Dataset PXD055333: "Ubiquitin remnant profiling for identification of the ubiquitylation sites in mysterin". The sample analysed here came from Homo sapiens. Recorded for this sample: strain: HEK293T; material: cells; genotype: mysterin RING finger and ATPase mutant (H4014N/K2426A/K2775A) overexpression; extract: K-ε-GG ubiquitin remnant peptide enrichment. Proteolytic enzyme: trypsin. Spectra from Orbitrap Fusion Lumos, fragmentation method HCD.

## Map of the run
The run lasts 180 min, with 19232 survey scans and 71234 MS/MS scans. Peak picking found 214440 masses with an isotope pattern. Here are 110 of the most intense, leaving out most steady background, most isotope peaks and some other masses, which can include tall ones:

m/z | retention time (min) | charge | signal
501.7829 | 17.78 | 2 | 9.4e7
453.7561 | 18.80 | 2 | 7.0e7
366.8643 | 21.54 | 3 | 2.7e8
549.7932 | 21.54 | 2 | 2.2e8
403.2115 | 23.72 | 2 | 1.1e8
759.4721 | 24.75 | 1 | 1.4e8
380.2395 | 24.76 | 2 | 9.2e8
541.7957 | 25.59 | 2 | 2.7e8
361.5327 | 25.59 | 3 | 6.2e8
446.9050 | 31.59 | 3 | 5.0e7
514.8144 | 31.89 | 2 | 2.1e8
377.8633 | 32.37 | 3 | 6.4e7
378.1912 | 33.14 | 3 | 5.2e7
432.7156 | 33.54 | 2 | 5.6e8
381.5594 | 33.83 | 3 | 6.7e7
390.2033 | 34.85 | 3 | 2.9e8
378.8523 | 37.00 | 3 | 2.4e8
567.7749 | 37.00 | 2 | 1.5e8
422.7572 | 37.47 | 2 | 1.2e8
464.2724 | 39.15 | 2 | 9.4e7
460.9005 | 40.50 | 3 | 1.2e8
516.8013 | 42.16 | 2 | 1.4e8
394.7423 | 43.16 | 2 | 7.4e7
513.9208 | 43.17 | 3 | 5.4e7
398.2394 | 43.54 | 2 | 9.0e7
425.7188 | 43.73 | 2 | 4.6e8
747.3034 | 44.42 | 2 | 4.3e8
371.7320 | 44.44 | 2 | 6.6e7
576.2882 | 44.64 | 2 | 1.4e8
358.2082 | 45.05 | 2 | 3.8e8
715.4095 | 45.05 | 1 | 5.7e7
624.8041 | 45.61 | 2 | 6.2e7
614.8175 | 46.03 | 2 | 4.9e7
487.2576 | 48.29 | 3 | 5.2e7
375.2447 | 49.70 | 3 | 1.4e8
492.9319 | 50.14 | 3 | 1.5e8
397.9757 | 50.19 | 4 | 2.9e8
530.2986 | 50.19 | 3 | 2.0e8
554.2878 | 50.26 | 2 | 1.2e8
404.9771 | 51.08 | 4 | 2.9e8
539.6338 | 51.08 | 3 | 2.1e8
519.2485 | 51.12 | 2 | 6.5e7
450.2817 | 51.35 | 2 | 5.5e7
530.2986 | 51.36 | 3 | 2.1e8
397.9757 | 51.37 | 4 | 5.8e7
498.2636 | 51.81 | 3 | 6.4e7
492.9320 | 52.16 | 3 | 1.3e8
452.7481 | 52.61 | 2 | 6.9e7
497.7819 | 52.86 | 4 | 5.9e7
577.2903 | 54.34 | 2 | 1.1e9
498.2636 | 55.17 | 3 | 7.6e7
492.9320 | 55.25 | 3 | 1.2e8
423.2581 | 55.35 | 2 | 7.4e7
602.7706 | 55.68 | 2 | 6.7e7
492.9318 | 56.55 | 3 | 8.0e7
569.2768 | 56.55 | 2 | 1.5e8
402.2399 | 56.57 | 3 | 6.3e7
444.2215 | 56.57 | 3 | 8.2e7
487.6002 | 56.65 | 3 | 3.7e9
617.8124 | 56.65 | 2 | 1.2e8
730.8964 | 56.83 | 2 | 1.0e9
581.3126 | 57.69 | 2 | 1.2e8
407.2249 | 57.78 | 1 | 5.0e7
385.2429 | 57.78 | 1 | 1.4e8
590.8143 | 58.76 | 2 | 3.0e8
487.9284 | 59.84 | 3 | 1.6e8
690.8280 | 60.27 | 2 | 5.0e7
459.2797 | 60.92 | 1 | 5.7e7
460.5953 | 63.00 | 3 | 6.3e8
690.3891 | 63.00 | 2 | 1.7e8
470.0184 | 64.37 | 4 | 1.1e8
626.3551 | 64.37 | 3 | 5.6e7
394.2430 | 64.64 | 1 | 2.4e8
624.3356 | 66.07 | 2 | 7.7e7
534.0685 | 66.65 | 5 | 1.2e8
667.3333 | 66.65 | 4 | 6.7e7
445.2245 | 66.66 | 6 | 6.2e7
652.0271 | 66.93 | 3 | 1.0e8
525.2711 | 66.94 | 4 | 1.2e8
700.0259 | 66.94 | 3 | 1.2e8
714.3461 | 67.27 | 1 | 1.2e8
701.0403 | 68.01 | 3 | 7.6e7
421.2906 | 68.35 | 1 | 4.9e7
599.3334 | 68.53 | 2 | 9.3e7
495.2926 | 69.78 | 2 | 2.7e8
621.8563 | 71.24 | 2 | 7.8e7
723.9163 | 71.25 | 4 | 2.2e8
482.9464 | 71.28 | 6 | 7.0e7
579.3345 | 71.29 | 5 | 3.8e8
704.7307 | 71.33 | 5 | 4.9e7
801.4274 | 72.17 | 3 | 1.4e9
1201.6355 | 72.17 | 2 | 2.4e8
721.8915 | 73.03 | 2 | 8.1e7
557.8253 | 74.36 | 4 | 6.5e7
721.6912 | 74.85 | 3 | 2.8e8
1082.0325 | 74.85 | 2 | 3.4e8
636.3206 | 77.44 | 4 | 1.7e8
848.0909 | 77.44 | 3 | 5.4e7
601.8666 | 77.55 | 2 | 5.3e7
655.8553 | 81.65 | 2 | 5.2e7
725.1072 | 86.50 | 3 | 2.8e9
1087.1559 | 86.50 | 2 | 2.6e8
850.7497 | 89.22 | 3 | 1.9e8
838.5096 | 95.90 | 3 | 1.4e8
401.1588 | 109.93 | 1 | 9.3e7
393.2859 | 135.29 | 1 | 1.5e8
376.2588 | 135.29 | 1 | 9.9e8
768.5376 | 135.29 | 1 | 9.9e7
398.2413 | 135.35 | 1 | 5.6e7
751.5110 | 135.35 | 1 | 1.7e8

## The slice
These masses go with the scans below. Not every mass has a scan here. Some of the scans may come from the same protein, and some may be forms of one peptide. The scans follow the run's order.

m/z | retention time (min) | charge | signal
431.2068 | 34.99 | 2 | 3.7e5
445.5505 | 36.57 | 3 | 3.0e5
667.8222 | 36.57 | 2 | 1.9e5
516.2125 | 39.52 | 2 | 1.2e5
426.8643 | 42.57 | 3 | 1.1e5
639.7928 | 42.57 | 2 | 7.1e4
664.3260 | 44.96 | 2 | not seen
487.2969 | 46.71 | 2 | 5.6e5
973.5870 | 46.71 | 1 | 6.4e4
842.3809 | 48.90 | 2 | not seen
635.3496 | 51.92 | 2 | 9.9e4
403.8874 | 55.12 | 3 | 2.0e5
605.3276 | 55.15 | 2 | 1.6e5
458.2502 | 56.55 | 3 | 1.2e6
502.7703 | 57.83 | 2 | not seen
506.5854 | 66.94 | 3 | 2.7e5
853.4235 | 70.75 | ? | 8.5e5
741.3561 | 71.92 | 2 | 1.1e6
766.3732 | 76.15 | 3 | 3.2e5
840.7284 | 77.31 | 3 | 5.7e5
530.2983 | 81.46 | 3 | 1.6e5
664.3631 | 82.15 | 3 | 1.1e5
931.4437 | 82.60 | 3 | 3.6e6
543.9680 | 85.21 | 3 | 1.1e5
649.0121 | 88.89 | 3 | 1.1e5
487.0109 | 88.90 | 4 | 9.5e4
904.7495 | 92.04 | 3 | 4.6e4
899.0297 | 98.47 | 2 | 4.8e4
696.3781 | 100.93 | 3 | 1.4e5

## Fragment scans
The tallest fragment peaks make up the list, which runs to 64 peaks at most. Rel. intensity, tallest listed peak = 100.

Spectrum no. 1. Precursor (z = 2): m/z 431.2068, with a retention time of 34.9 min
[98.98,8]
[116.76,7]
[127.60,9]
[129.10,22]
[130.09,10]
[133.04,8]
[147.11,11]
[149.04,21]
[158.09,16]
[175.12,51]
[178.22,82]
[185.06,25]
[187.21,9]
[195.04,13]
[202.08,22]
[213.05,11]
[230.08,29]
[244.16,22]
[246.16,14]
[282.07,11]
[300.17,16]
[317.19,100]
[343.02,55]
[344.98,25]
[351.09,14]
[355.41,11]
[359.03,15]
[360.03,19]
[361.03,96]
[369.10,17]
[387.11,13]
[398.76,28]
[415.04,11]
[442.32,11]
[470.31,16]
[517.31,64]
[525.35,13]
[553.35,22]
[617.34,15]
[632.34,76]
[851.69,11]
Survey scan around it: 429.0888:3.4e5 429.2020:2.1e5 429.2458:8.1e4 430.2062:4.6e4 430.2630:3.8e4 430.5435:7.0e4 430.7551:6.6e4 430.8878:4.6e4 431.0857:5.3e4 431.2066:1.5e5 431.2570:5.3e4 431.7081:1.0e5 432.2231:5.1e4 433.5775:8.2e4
Interpreted peaks: 175.12 -> y1 +R | 246.16 -> y2 +A | 317.19 -> y3 +A | 517.31 -> y5 +SL | 632.34 -> y6 +D | 230.08 -> b2 +DN | 158.09 -> y1-NH3 | 300.17 -> y3-NH3 | 213.05 -> b2-NH3 | 202.08 -> a2
Shortlist:
1) DNDSLAAR (very strong, 99%)
Source protein: Delta-1-pyrroline-5-carboxylate synthase (ALDH18A1, P54886)

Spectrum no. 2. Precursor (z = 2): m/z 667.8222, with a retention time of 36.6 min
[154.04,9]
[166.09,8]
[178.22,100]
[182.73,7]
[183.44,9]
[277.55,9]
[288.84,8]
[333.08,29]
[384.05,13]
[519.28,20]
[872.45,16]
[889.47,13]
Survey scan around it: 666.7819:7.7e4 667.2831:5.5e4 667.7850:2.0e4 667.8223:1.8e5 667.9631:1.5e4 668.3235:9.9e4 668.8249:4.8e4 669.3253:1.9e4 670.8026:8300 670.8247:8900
Interpreted peaks: 519.28 -> y5 | 889.47 -> y7 +QK[GG] | 333.08 -> b3 +GDC[Carbamidomethyl] | 872.45 -> y7-NH3
Shortlist:
1) GDC[Carbamidomethyl]LQK[GG]GESVK (strong, 90%)
Source protein: Cold shock domain-containing protein E1 (CSDE1, O75534)

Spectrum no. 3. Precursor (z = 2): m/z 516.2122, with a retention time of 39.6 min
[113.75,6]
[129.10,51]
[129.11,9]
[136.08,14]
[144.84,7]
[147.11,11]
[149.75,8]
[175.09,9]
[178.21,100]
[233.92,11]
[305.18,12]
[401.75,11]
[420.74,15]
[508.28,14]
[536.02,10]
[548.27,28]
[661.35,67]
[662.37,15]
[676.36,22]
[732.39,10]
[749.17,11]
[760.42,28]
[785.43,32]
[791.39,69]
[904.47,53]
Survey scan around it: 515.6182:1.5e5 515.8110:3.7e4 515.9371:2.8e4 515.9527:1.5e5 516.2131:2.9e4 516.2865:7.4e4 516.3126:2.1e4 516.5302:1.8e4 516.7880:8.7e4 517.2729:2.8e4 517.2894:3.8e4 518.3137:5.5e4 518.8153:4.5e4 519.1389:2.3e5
Interpreted peaks: none
Shortlist: unknown

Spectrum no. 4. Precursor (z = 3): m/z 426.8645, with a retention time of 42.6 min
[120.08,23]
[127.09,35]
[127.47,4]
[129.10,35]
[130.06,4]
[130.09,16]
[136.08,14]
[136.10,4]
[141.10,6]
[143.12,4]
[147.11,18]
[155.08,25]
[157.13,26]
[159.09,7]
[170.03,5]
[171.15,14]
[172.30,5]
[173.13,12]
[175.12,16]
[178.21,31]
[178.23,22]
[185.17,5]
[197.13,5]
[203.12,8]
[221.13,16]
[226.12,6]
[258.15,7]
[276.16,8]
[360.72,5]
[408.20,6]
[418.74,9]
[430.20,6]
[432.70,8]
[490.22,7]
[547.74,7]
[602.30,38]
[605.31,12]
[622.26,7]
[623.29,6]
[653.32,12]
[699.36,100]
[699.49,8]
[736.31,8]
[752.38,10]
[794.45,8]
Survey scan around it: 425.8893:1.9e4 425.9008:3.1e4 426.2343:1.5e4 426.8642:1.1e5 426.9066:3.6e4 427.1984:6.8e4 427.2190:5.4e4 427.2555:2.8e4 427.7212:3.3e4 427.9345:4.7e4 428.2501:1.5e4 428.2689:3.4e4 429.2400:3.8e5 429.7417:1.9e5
Interpreted peaks: 147.11 -> y1 +K | 276.16 -> y2 +E | 622.26 -> y4 +C[Carbamidomethyl]W | 736.31 -> y5 +N | 432.70 -> y6²⁺ +K | 490.22 -> y7²⁺ +D | 547.74 -> y8²⁺ +D | 129.10 -> y1-H2O | 130.09 -> y1-NH3 | 258.15 -> y2-H2O | 157.13 -> a2 | 159.09 -> imm(W)
Shortlist:
1) ALDDKNC[Carbamidomethyl]WEK (very strong, 99%)
Source protein: Coatomer subunit alpha (COPA, P53621)

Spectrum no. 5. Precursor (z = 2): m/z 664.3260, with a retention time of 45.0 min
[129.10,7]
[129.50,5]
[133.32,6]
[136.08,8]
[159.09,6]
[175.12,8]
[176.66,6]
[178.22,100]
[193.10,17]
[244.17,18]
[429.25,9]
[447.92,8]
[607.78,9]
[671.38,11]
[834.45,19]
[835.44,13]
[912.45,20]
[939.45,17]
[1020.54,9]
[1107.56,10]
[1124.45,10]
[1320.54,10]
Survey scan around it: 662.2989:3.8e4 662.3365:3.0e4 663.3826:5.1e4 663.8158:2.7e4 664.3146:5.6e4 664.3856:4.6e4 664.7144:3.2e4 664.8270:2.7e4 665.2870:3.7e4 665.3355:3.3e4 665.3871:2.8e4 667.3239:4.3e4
Interpreted peaks: 244.17 -> y2 +PK | 429.25 -> y4 +GQ | 671.38 -> y5 +K[GG] | 834.45 -> y6 +Y | 1020.54 -> y7 +W | 1107.56 -> y8 +S | 129.10 -> y1-H2O | 193.10 -> a2 | 136.08 -> imm(Y) | 159.09 -> imm(W)
Shortlist:
1) GYSWYK[GG]GQPK (very strong, 99%)
Source protein: Zinc finger CCHC domain-containing protein 3 (ZCCHC3, Q9NUD5)

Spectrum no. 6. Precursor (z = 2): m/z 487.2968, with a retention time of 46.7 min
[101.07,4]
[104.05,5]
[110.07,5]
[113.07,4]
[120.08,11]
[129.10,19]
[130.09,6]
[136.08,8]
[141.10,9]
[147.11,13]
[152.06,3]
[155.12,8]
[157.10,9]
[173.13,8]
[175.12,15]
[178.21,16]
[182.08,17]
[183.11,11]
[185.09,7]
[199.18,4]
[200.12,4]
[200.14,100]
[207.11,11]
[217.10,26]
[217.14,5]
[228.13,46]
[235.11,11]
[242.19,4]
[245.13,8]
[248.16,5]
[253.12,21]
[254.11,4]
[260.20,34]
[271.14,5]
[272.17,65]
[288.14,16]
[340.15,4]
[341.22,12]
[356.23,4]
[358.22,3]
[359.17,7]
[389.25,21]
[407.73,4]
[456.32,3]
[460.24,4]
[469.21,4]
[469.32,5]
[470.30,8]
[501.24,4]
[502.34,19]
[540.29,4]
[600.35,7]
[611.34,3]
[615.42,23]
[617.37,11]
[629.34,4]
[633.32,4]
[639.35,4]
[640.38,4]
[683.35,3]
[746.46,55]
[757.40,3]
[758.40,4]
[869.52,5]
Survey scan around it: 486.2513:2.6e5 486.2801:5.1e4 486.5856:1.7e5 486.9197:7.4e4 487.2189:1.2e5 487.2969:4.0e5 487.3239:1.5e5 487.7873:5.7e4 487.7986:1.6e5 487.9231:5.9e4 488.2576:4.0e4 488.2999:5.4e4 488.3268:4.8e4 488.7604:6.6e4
Interpreted peaks: 147.11 -> y1 +K | 389.25 -> y2 +K[GG] | 502.34 -> y3 +L | 615.42 -> y4 +L | 746.46 -> y5 +M | 228.13 -> b2 +NI | 359.17 -> b3 +M | 129.10 -> y1-H2O | 130.09 -> y1-NH3 | 200.14 -> a2 | 358.22 -> int. IML | 469.32 -> int. LLK[GG] | 600.35 -> int. MLLK[GG] | 104.05 -> imm(M)
Shortlist:
1) NIMLLK[GG]K (very strong, 98%)
Source protein: Cold shock domain-containing protein E1 (CSDE1, O75534)

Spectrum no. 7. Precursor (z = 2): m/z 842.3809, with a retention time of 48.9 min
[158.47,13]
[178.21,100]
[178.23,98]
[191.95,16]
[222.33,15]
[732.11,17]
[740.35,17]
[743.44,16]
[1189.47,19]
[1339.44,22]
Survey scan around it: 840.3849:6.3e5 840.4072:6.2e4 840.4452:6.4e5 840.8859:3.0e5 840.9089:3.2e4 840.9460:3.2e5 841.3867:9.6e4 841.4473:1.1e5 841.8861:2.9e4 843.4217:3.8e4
Interpreted peaks: 740.35 -> y6
Shortlist:
1) EYEAEQPPFPEGYK (weak, 50%)
Source protein: IQ domain-containing protein K (IQCK, Q8N0W5), if the peptide is right

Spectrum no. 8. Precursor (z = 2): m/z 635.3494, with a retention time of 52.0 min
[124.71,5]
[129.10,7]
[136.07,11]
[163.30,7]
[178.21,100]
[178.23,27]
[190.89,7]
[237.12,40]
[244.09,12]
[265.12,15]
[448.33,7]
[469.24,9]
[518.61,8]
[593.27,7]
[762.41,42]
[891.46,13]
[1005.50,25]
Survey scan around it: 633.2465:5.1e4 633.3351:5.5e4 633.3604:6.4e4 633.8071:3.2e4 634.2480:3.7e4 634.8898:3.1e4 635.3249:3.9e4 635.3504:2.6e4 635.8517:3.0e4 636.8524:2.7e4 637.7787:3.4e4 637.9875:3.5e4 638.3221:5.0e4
Interpreted peaks: none
Shortlist: no peptide assigned

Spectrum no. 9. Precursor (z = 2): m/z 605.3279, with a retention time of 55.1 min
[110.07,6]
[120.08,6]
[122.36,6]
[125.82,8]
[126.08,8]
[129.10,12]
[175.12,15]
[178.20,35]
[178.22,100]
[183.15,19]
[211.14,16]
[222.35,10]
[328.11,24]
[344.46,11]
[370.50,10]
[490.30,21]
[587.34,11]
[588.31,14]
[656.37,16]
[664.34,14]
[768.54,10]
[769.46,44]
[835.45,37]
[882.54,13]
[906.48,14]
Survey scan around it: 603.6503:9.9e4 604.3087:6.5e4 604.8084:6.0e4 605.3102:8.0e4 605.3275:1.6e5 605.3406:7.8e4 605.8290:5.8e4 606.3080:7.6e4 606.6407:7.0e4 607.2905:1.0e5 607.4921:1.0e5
Interpreted peaks: 656.37 -> y6 | 769.46 -> y7 +I | 882.54 -> y8 +I | 490.30 -> y9²⁺ +P | 328.11 -> b3 +DDP | 129.10 -> y1-H2O | 110.07 -> imm(H)
Shortlist:
1) DDPIISTHLAK (strong, 90%)
Source protein: 26S proteasome non-ATPase regulatory subunit 11 (PSMD11, O00231)

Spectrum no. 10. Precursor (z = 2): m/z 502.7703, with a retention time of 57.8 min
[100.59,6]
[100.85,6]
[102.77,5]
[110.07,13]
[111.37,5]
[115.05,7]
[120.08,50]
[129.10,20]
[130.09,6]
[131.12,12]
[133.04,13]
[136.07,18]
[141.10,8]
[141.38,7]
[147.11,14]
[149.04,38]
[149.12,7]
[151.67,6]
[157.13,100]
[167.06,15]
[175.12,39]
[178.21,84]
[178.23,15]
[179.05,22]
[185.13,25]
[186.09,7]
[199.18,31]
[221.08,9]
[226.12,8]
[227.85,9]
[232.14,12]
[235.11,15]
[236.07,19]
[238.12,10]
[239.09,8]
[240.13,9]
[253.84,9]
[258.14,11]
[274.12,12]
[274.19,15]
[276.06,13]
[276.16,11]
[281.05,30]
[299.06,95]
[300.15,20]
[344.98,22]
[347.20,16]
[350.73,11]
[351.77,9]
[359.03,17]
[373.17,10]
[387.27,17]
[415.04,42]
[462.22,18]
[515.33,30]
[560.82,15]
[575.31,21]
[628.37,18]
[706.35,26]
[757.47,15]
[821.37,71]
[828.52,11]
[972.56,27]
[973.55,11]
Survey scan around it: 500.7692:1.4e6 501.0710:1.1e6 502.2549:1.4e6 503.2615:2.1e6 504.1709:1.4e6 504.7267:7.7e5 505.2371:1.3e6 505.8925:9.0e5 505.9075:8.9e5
Interpreted peaks: none
Shortlist: unknown

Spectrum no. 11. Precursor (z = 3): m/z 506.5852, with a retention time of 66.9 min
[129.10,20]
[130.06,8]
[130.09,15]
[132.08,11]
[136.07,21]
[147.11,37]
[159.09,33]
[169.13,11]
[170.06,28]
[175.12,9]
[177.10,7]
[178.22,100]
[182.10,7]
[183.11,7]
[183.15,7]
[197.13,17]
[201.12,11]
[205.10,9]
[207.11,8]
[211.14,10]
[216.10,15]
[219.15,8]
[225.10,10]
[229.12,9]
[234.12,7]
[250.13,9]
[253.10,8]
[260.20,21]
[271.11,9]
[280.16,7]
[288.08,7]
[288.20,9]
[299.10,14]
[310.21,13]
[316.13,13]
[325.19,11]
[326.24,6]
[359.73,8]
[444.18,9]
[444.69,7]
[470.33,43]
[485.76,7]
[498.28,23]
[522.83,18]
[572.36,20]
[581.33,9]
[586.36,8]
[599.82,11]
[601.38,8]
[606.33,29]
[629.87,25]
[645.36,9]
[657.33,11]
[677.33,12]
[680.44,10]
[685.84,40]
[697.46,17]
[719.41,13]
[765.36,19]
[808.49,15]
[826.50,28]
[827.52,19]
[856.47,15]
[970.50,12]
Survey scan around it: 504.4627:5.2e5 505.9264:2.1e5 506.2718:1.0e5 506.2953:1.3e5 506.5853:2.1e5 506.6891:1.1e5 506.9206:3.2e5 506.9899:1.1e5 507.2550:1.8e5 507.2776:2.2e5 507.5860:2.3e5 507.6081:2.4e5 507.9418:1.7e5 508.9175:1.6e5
Interpreted peaks: 147.11 -> y1 +K | 260.20 -> y2 +I | 606.33 -> y5 +SC[Carbamidomethyl]V | 719.41 -> y6 +I | 856.47 -> y7 +H | 970.50 -> y8 +N | 485.76 -> y8²⁺ | 599.82 -> y10²⁺ +DL | 657.33 -> y11²⁺ +D | 685.84 -> y12²⁺ +G | 205.10 -> b2 +FG | 129.10 -> y1-H2O | 130.09 -> y1-NH3 | 677.33 -> b12-H2O²⁺ | 177.10 -> a2 | 288.08 -> int. GDD
Shortlist:
1) FGDDLNHISC[Carbamidomethyl]VIK (very strong, 99%)
Source protein: BPTF-associated chromatin complex component 1 (BACC1, Q8IXM2)

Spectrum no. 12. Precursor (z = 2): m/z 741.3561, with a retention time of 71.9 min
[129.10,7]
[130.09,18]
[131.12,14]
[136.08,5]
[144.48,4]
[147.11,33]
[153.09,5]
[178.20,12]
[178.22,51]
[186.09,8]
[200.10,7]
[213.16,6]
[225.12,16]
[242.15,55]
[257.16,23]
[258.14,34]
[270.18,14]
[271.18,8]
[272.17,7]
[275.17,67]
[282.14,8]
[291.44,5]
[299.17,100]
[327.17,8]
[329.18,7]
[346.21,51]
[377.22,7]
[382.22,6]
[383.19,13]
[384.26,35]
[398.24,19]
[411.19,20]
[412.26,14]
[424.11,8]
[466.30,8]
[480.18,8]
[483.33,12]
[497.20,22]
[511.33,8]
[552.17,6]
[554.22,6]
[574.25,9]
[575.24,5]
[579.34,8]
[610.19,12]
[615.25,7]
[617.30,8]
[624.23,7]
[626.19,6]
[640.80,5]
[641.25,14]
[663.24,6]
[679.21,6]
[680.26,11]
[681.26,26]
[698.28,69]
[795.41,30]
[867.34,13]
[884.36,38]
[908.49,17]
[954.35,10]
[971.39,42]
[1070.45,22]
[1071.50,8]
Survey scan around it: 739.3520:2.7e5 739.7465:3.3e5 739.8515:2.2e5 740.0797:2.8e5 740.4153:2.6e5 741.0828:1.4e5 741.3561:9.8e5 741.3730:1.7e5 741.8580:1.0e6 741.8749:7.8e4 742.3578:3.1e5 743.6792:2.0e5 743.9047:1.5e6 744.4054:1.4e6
Interpreted peaks: none
Shortlist: unassigned

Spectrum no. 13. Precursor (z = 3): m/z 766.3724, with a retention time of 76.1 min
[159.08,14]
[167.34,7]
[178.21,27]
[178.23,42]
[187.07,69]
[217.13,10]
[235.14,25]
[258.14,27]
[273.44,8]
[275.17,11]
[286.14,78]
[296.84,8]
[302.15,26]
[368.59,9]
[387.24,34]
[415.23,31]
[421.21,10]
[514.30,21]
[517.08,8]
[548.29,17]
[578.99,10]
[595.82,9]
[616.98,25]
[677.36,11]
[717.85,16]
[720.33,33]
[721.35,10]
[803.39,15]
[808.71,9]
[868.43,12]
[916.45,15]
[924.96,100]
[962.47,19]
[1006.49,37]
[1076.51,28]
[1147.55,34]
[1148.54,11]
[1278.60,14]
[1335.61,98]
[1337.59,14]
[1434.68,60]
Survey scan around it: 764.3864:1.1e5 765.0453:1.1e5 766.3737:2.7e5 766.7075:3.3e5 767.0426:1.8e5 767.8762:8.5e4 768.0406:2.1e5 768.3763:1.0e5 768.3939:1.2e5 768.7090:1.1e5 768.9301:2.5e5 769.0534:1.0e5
Interpreted peaks: 275.17 -> y2 +QK | 548.29 -> y4 +C[Carbamidomethyl]L | 720.33 -> y6 +GD | 962.47 -> y7 +K[GG] | 1076.51 -> y8 +N | 1147.55 -> y9 +A | 1278.60 -> y10 +M | 1434.68 -> y12 +VG | 717.85 -> y12²⁺ | 924.96 -> y16²⁺ | 1006.49 -> y17²⁺ +Y | 187.07 -> b2 +GE | 286.14 -> b3 +V | 916.45 -> y16-NH3²⁺ | 159.08 -> a2 | 258.14 -> a3 | 302.15 -> int. PFG | 415.23 -> int. PFGI | 514.30 -> int. PFGIV
Shortlist:
1) GEVYPFGIVGMANK[GG]GDC[Carbamidomethyl]LQK (very strong, 99%)
Source protein: Cold shock domain-containing protein E1 (CSDE1, O75534)

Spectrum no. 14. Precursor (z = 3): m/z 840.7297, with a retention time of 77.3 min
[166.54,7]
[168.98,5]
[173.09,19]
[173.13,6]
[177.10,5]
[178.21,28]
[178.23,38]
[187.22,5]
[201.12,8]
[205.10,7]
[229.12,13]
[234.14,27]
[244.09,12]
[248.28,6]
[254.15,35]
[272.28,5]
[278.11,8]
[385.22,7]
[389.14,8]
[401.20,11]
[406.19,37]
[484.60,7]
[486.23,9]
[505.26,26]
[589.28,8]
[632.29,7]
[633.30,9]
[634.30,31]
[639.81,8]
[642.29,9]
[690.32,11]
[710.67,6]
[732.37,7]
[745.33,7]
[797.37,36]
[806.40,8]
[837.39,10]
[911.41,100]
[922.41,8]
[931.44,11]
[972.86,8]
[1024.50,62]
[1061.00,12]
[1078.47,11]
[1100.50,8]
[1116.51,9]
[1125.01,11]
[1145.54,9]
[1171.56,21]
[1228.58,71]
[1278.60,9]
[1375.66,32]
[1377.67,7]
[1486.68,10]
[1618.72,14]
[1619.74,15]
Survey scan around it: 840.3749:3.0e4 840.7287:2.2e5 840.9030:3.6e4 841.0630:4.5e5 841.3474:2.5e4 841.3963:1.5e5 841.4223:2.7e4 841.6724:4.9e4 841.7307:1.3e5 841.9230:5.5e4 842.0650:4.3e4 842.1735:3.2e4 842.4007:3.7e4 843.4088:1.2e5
Interpreted peaks: 234.14 -> y2 +SK | 406.19 -> y4 +GD | 505.26 -> y5 +V | 634.30 -> y6 +E | 797.37 -> y7 +Y | 911.41 -> y8 +N | 1024.50 -> y9 +I | 1171.56 -> y10 +F | 1228.58 -> y11 +G | 1375.66 -> y12 +F | 1618.72 -> y14 +DQ | 1125.01 -> y18²⁺ | 173.09 -> b2 +AT | 401.20 -> b4 +VE | 1145.54 -> b9 | 1486.68 -> y13-NH3 | 1116.51 -> y18-NH3²⁺ | 254.15 -> b3-H2O | 642.29 -> b6-H2O | 173.13 -> int. TV-CO | 177.10 -> int. FG-CO | 201.12 -> int. TV | 205.10 -> int. FG | 229.12 -> int. VE | 244.09 -> int. DQ | 278.11 -> int. NY | 486.23 -> int. K[GG]DQ | 633.30 -> int. K[GG]DQF
Shortlist:
1) ATVEC[Carbamidomethyl]VK[GG]DQFGFINYEVGDSK (very strong, 99%)
Source protein: Cold shock domain-containing protein E1 (CSDE1, O75534)

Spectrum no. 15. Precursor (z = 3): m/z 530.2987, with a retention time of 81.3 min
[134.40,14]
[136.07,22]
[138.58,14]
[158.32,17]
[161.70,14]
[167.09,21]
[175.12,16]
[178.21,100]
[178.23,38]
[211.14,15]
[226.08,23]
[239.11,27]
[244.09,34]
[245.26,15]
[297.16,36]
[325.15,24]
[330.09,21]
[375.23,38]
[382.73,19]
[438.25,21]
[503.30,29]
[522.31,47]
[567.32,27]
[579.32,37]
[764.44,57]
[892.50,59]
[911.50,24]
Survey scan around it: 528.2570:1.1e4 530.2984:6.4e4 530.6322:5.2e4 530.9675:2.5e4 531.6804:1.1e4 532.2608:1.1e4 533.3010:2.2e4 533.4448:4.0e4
Interpreted peaks: 175.12 -> y1 +R | 375.23 -> y3 +SL | 522.31 -> y4 +F | 764.44 -> y5 +K[GG] | 892.50 -> y6 +Q | 503.30 -> y7²⁺ +L | 567.32 -> y9²⁺ +GA | 244.09 -> b2 +EN | 438.25 -> y6-NH3²⁺ | 226.08 -> b2-H2O | 325.15 -> b3-H2O
Shortlist:
1) ENVLGALQK[GG]FSLR (very strong, 99%)
Source protein: LisH domain-containing protein ARMC9 (ARMC9, Q7Z3E5)

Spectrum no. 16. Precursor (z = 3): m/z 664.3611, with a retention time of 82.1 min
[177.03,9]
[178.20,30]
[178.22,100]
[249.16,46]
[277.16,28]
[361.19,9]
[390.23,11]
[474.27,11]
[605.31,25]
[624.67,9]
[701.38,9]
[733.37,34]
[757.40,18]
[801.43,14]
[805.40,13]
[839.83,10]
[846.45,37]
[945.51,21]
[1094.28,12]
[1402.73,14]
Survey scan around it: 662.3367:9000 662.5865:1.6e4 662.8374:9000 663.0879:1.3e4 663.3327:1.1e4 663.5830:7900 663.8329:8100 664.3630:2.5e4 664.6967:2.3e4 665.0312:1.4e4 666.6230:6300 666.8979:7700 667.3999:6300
Interpreted peaks: 361.19 -> y3 +EGR | 474.27 -> y4 +L | 605.31 -> y5 +M | 733.37 -> y6 +Q | 846.45 -> y7 +L | 945.51 -> y8 +V | 1402.73 -> y11 +NTK[GG] | 801.43 -> y13²⁺ +AQ | 277.16 -> b2 +LY | 390.23 -> b3 +L | 757.40 -> y12-NH3²⁺ | 249.16 -> a2
Shortlist:
1) LYLAQNTK[GG]VLQMLEGR (very strong, 99%)
Source protein: LisH domain-containing protein ARMC9 (ARMC9, Q7Z3E5)

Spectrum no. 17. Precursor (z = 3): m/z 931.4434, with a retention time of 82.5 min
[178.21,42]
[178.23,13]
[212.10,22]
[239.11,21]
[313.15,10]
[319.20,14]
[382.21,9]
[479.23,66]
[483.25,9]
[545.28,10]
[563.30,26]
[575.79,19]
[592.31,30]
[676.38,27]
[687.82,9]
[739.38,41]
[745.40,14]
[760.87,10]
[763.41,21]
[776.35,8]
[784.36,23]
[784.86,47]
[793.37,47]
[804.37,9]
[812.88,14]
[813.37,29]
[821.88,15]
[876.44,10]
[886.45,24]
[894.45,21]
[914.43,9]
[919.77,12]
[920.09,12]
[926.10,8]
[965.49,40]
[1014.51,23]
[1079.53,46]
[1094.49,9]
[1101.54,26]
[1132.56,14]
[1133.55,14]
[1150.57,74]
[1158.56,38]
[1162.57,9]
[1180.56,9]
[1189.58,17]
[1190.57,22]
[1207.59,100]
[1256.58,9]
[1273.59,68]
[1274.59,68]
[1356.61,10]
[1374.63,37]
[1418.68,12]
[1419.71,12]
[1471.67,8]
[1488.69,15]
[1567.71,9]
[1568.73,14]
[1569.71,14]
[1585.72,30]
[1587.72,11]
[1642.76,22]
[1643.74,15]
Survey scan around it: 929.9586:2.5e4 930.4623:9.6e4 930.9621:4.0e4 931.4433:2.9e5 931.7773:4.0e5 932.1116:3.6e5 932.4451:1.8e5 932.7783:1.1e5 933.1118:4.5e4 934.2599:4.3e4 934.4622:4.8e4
Interpreted peaks: none
Shortlist: no reliable match

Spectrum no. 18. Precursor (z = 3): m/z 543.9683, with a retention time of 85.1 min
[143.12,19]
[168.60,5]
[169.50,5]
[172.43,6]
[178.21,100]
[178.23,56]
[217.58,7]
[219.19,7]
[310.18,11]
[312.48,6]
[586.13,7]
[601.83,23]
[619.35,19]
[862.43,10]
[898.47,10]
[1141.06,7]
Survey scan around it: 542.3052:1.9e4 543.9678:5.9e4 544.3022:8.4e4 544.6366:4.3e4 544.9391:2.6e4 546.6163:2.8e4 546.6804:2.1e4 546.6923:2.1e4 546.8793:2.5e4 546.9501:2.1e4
Interpreted peaks: 619.35 -> y5 | 310.18 -> y5²⁺ | 601.83 -> y10²⁺ | 898.47 -> b8 | 143.12 -> a2
Shortlist:
1) GIEKPPFELPDFIK (weak, 60%)
Source protein: Splicing factor 3B subunit 2 (SF3B2, Q13435), if the peptide is right

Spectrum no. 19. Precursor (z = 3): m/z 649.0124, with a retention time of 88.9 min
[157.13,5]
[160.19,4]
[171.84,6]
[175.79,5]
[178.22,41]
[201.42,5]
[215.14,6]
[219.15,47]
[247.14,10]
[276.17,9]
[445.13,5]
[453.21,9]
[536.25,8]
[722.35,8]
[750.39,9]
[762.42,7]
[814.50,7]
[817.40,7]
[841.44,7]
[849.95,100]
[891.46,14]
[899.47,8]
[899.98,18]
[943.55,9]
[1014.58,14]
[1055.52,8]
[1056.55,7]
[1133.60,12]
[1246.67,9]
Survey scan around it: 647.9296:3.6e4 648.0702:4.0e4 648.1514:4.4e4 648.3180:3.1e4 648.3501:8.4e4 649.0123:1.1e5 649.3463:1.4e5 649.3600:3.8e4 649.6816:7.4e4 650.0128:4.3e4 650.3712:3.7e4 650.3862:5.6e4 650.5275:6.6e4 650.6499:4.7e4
Interpreted peaks: 276.17 -> y2 +TR | 536.25 -> y4 +ME | 762.42 -> y6 +LL | 891.46 -> y7 +E | 1133.60 -> y8 +K[GG] | 1246.67 -> y9 +I | 849.95 -> y13²⁺ | 899.47 -> y14²⁺ +V | 247.14 -> b2 +FV | 841.44 -> y13-NH3²⁺ | 219.15 -> a2 | 453.21 -> int. SLDH
Shortlist:
1) FVSLDHIK[GG]ELLMETR (very strong, 99%)
Source protein: DNA excision repair protein ERCC-6-like (ERCC6L, Q2NKX8)

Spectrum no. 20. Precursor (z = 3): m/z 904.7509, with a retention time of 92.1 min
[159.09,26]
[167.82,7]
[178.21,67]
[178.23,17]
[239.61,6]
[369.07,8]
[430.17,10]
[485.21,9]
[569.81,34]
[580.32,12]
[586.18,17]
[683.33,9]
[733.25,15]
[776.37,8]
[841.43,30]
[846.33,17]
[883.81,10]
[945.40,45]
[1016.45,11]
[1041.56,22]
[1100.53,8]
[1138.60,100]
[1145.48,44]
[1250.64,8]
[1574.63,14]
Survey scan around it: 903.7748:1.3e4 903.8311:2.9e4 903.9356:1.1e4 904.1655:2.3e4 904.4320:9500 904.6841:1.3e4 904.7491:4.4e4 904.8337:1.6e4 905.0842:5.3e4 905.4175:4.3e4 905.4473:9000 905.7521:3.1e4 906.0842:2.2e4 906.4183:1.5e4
Interpreted peaks: none
Shortlist: unknown

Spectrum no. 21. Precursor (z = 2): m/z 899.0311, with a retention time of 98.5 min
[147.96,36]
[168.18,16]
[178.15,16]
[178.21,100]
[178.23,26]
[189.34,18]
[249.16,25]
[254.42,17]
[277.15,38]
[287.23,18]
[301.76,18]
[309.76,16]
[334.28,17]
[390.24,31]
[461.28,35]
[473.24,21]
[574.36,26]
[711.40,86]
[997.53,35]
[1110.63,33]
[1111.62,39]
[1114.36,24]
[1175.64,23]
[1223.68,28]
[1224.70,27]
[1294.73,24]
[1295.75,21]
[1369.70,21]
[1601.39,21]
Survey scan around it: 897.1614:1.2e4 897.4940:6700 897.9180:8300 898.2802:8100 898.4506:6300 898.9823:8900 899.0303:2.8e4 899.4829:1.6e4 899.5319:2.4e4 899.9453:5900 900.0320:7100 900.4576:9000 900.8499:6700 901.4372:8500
Interpreted peaks: 711.40 -> y7 | 997.53 -> y10 +NAT | 1110.63 -> y11 +L | 1223.68 -> y12 +L | 1294.73 -> y13 +A | 277.15 -> b2 +YL | 390.24 -> b3 +I | 574.36 -> b5 +IA | 249.16 -> a2 | 1111.62 -> y11 iso1
Shortlist:
1) YLIIALLNATPGPDVVK (strong, 90%)
Source protein: Intron Large complex component GCFC2 (GCFC2, P16383)

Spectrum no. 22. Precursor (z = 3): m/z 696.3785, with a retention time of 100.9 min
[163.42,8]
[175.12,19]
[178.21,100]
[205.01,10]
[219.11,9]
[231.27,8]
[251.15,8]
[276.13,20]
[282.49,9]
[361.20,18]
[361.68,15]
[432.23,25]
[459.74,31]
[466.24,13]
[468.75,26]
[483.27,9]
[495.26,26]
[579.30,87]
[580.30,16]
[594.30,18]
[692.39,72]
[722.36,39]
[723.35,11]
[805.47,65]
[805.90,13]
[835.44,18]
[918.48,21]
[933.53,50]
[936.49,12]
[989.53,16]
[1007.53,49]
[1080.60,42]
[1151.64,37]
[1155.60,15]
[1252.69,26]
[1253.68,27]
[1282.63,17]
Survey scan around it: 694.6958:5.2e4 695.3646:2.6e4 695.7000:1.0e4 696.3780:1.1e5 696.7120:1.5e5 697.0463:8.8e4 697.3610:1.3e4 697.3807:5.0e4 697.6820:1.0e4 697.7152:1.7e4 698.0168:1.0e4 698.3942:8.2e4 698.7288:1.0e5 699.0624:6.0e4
Interpreted peaks: 175.12 -> y1 +R | 361.20 -> y2 +W | 432.23 -> y3 +A | 579.30 -> y4 +F | 692.39 -> y5 +L | 805.47 -> y6 +L | 933.53 -> y7 +Q | 1080.60 -> y8 +F | 1151.64 -> y9 +A | 1252.69 -> y10 +T | 251.15 -> b2 +HL | 466.24 -> b4 +NT | 594.30 -> b5 +Q | 722.36 -> b6 +Q | 361.68 -> b6²⁺ | 835.44 -> b7 +L | 936.49 -> b8 +T | 468.75 -> b8²⁺ | 1007.53 -> b9 +A | 918.48 -> b8-H2O | 459.74 -> b8-H2O²⁺ | 989.53 -> b9-H2O | 495.26 -> b9-H2O²⁺ | 219.11 -> int. AF | 276.13 -> int. FQ | 1253.68 -> y10 iso1
Shortlist:
1) HLNTQQLTAFQLLFAWR (very strong, 99%)
Source protein: Exosome complex component 10 (EXOSC10, Q01780)

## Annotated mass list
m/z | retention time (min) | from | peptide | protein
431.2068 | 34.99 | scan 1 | DNDSLAAR | ALDH18A1
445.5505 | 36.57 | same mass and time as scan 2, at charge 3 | GDC[Carbamidomethyl]LQK[GG]GESVK | CSDE1
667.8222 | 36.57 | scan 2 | GDC[Carbamidomethyl]LQK[GG]GESVK | CSDE1
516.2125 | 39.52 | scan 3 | unlabelled | -
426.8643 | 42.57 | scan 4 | ALDDKNC[Carbamidomethyl]WEK | COPA
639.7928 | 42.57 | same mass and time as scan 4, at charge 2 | ALDDKNC[Carbamidomethyl]WEK | COPA
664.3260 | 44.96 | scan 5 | GYSWYK[GG]GQPK | ZCCHC3
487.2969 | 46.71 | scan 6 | NIMLLK[GG]K | CSDE1
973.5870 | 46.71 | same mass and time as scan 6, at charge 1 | NIMLLK[GG]K | CSDE1
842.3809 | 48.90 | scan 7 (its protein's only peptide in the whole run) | EYEAEQPPFPEGYK (only a guess) | IQCK, if the peptide is right (rests on one peptide)
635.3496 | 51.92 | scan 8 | unlabelled | -
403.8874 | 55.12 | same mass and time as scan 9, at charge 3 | DDPIISTHLAK | PSMD11
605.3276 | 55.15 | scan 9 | DDPIISTHLAK | PSMD11
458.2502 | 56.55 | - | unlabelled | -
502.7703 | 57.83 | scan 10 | unlabelled | -
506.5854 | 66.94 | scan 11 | FGDDLNHISC[Carbamidomethyl]VIK | BACC1
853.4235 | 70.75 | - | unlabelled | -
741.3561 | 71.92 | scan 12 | unlabelled | -
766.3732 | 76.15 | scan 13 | GEVYPFGIVGMANK[GG]GDC[Carbamidomethyl]LQK | CSDE1
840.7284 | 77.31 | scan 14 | ATVEC[Carbamidomethyl]VK[GG]DQFGFINYEVGDSK | CSDE1
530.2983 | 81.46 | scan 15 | ENVLGALQK[GG]FSLR | ARMC9
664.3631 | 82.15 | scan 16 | LYLAQNTK[GG]VLQMLEGR | ARMC9
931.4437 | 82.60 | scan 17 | unlabelled | -
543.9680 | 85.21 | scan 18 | GIEKPPFELPDFIK (uncertain) | SF3B2, if the peptide is right
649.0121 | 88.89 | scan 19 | FVSLDHIK[GG]ELLMETR | ERCC6L
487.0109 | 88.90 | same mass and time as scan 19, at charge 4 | FVSLDHIK[GG]ELLMETR | ERCC6L
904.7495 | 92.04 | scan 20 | unlabelled | -
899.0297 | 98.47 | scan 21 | YLIIALLNATPGPDVVK | GCFC2
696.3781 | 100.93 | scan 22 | HLNTQQLTAFQLLFAWR | EXOSC10

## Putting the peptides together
- Scans 2, 6, 13 and 14: 4 peptides of Cold shock domain-containing protein E1 (CSDE1, O75534). These scans cover residues 175-181, 629-653 and 676-696 of its 798 residues.
- Scans 15 and 16: 2 peptides of LisH domain-containing protein ARMC9 (ARMC9, Q7Z3E5). These scans cover residues 406-421 and 433-445 of its 818 residues.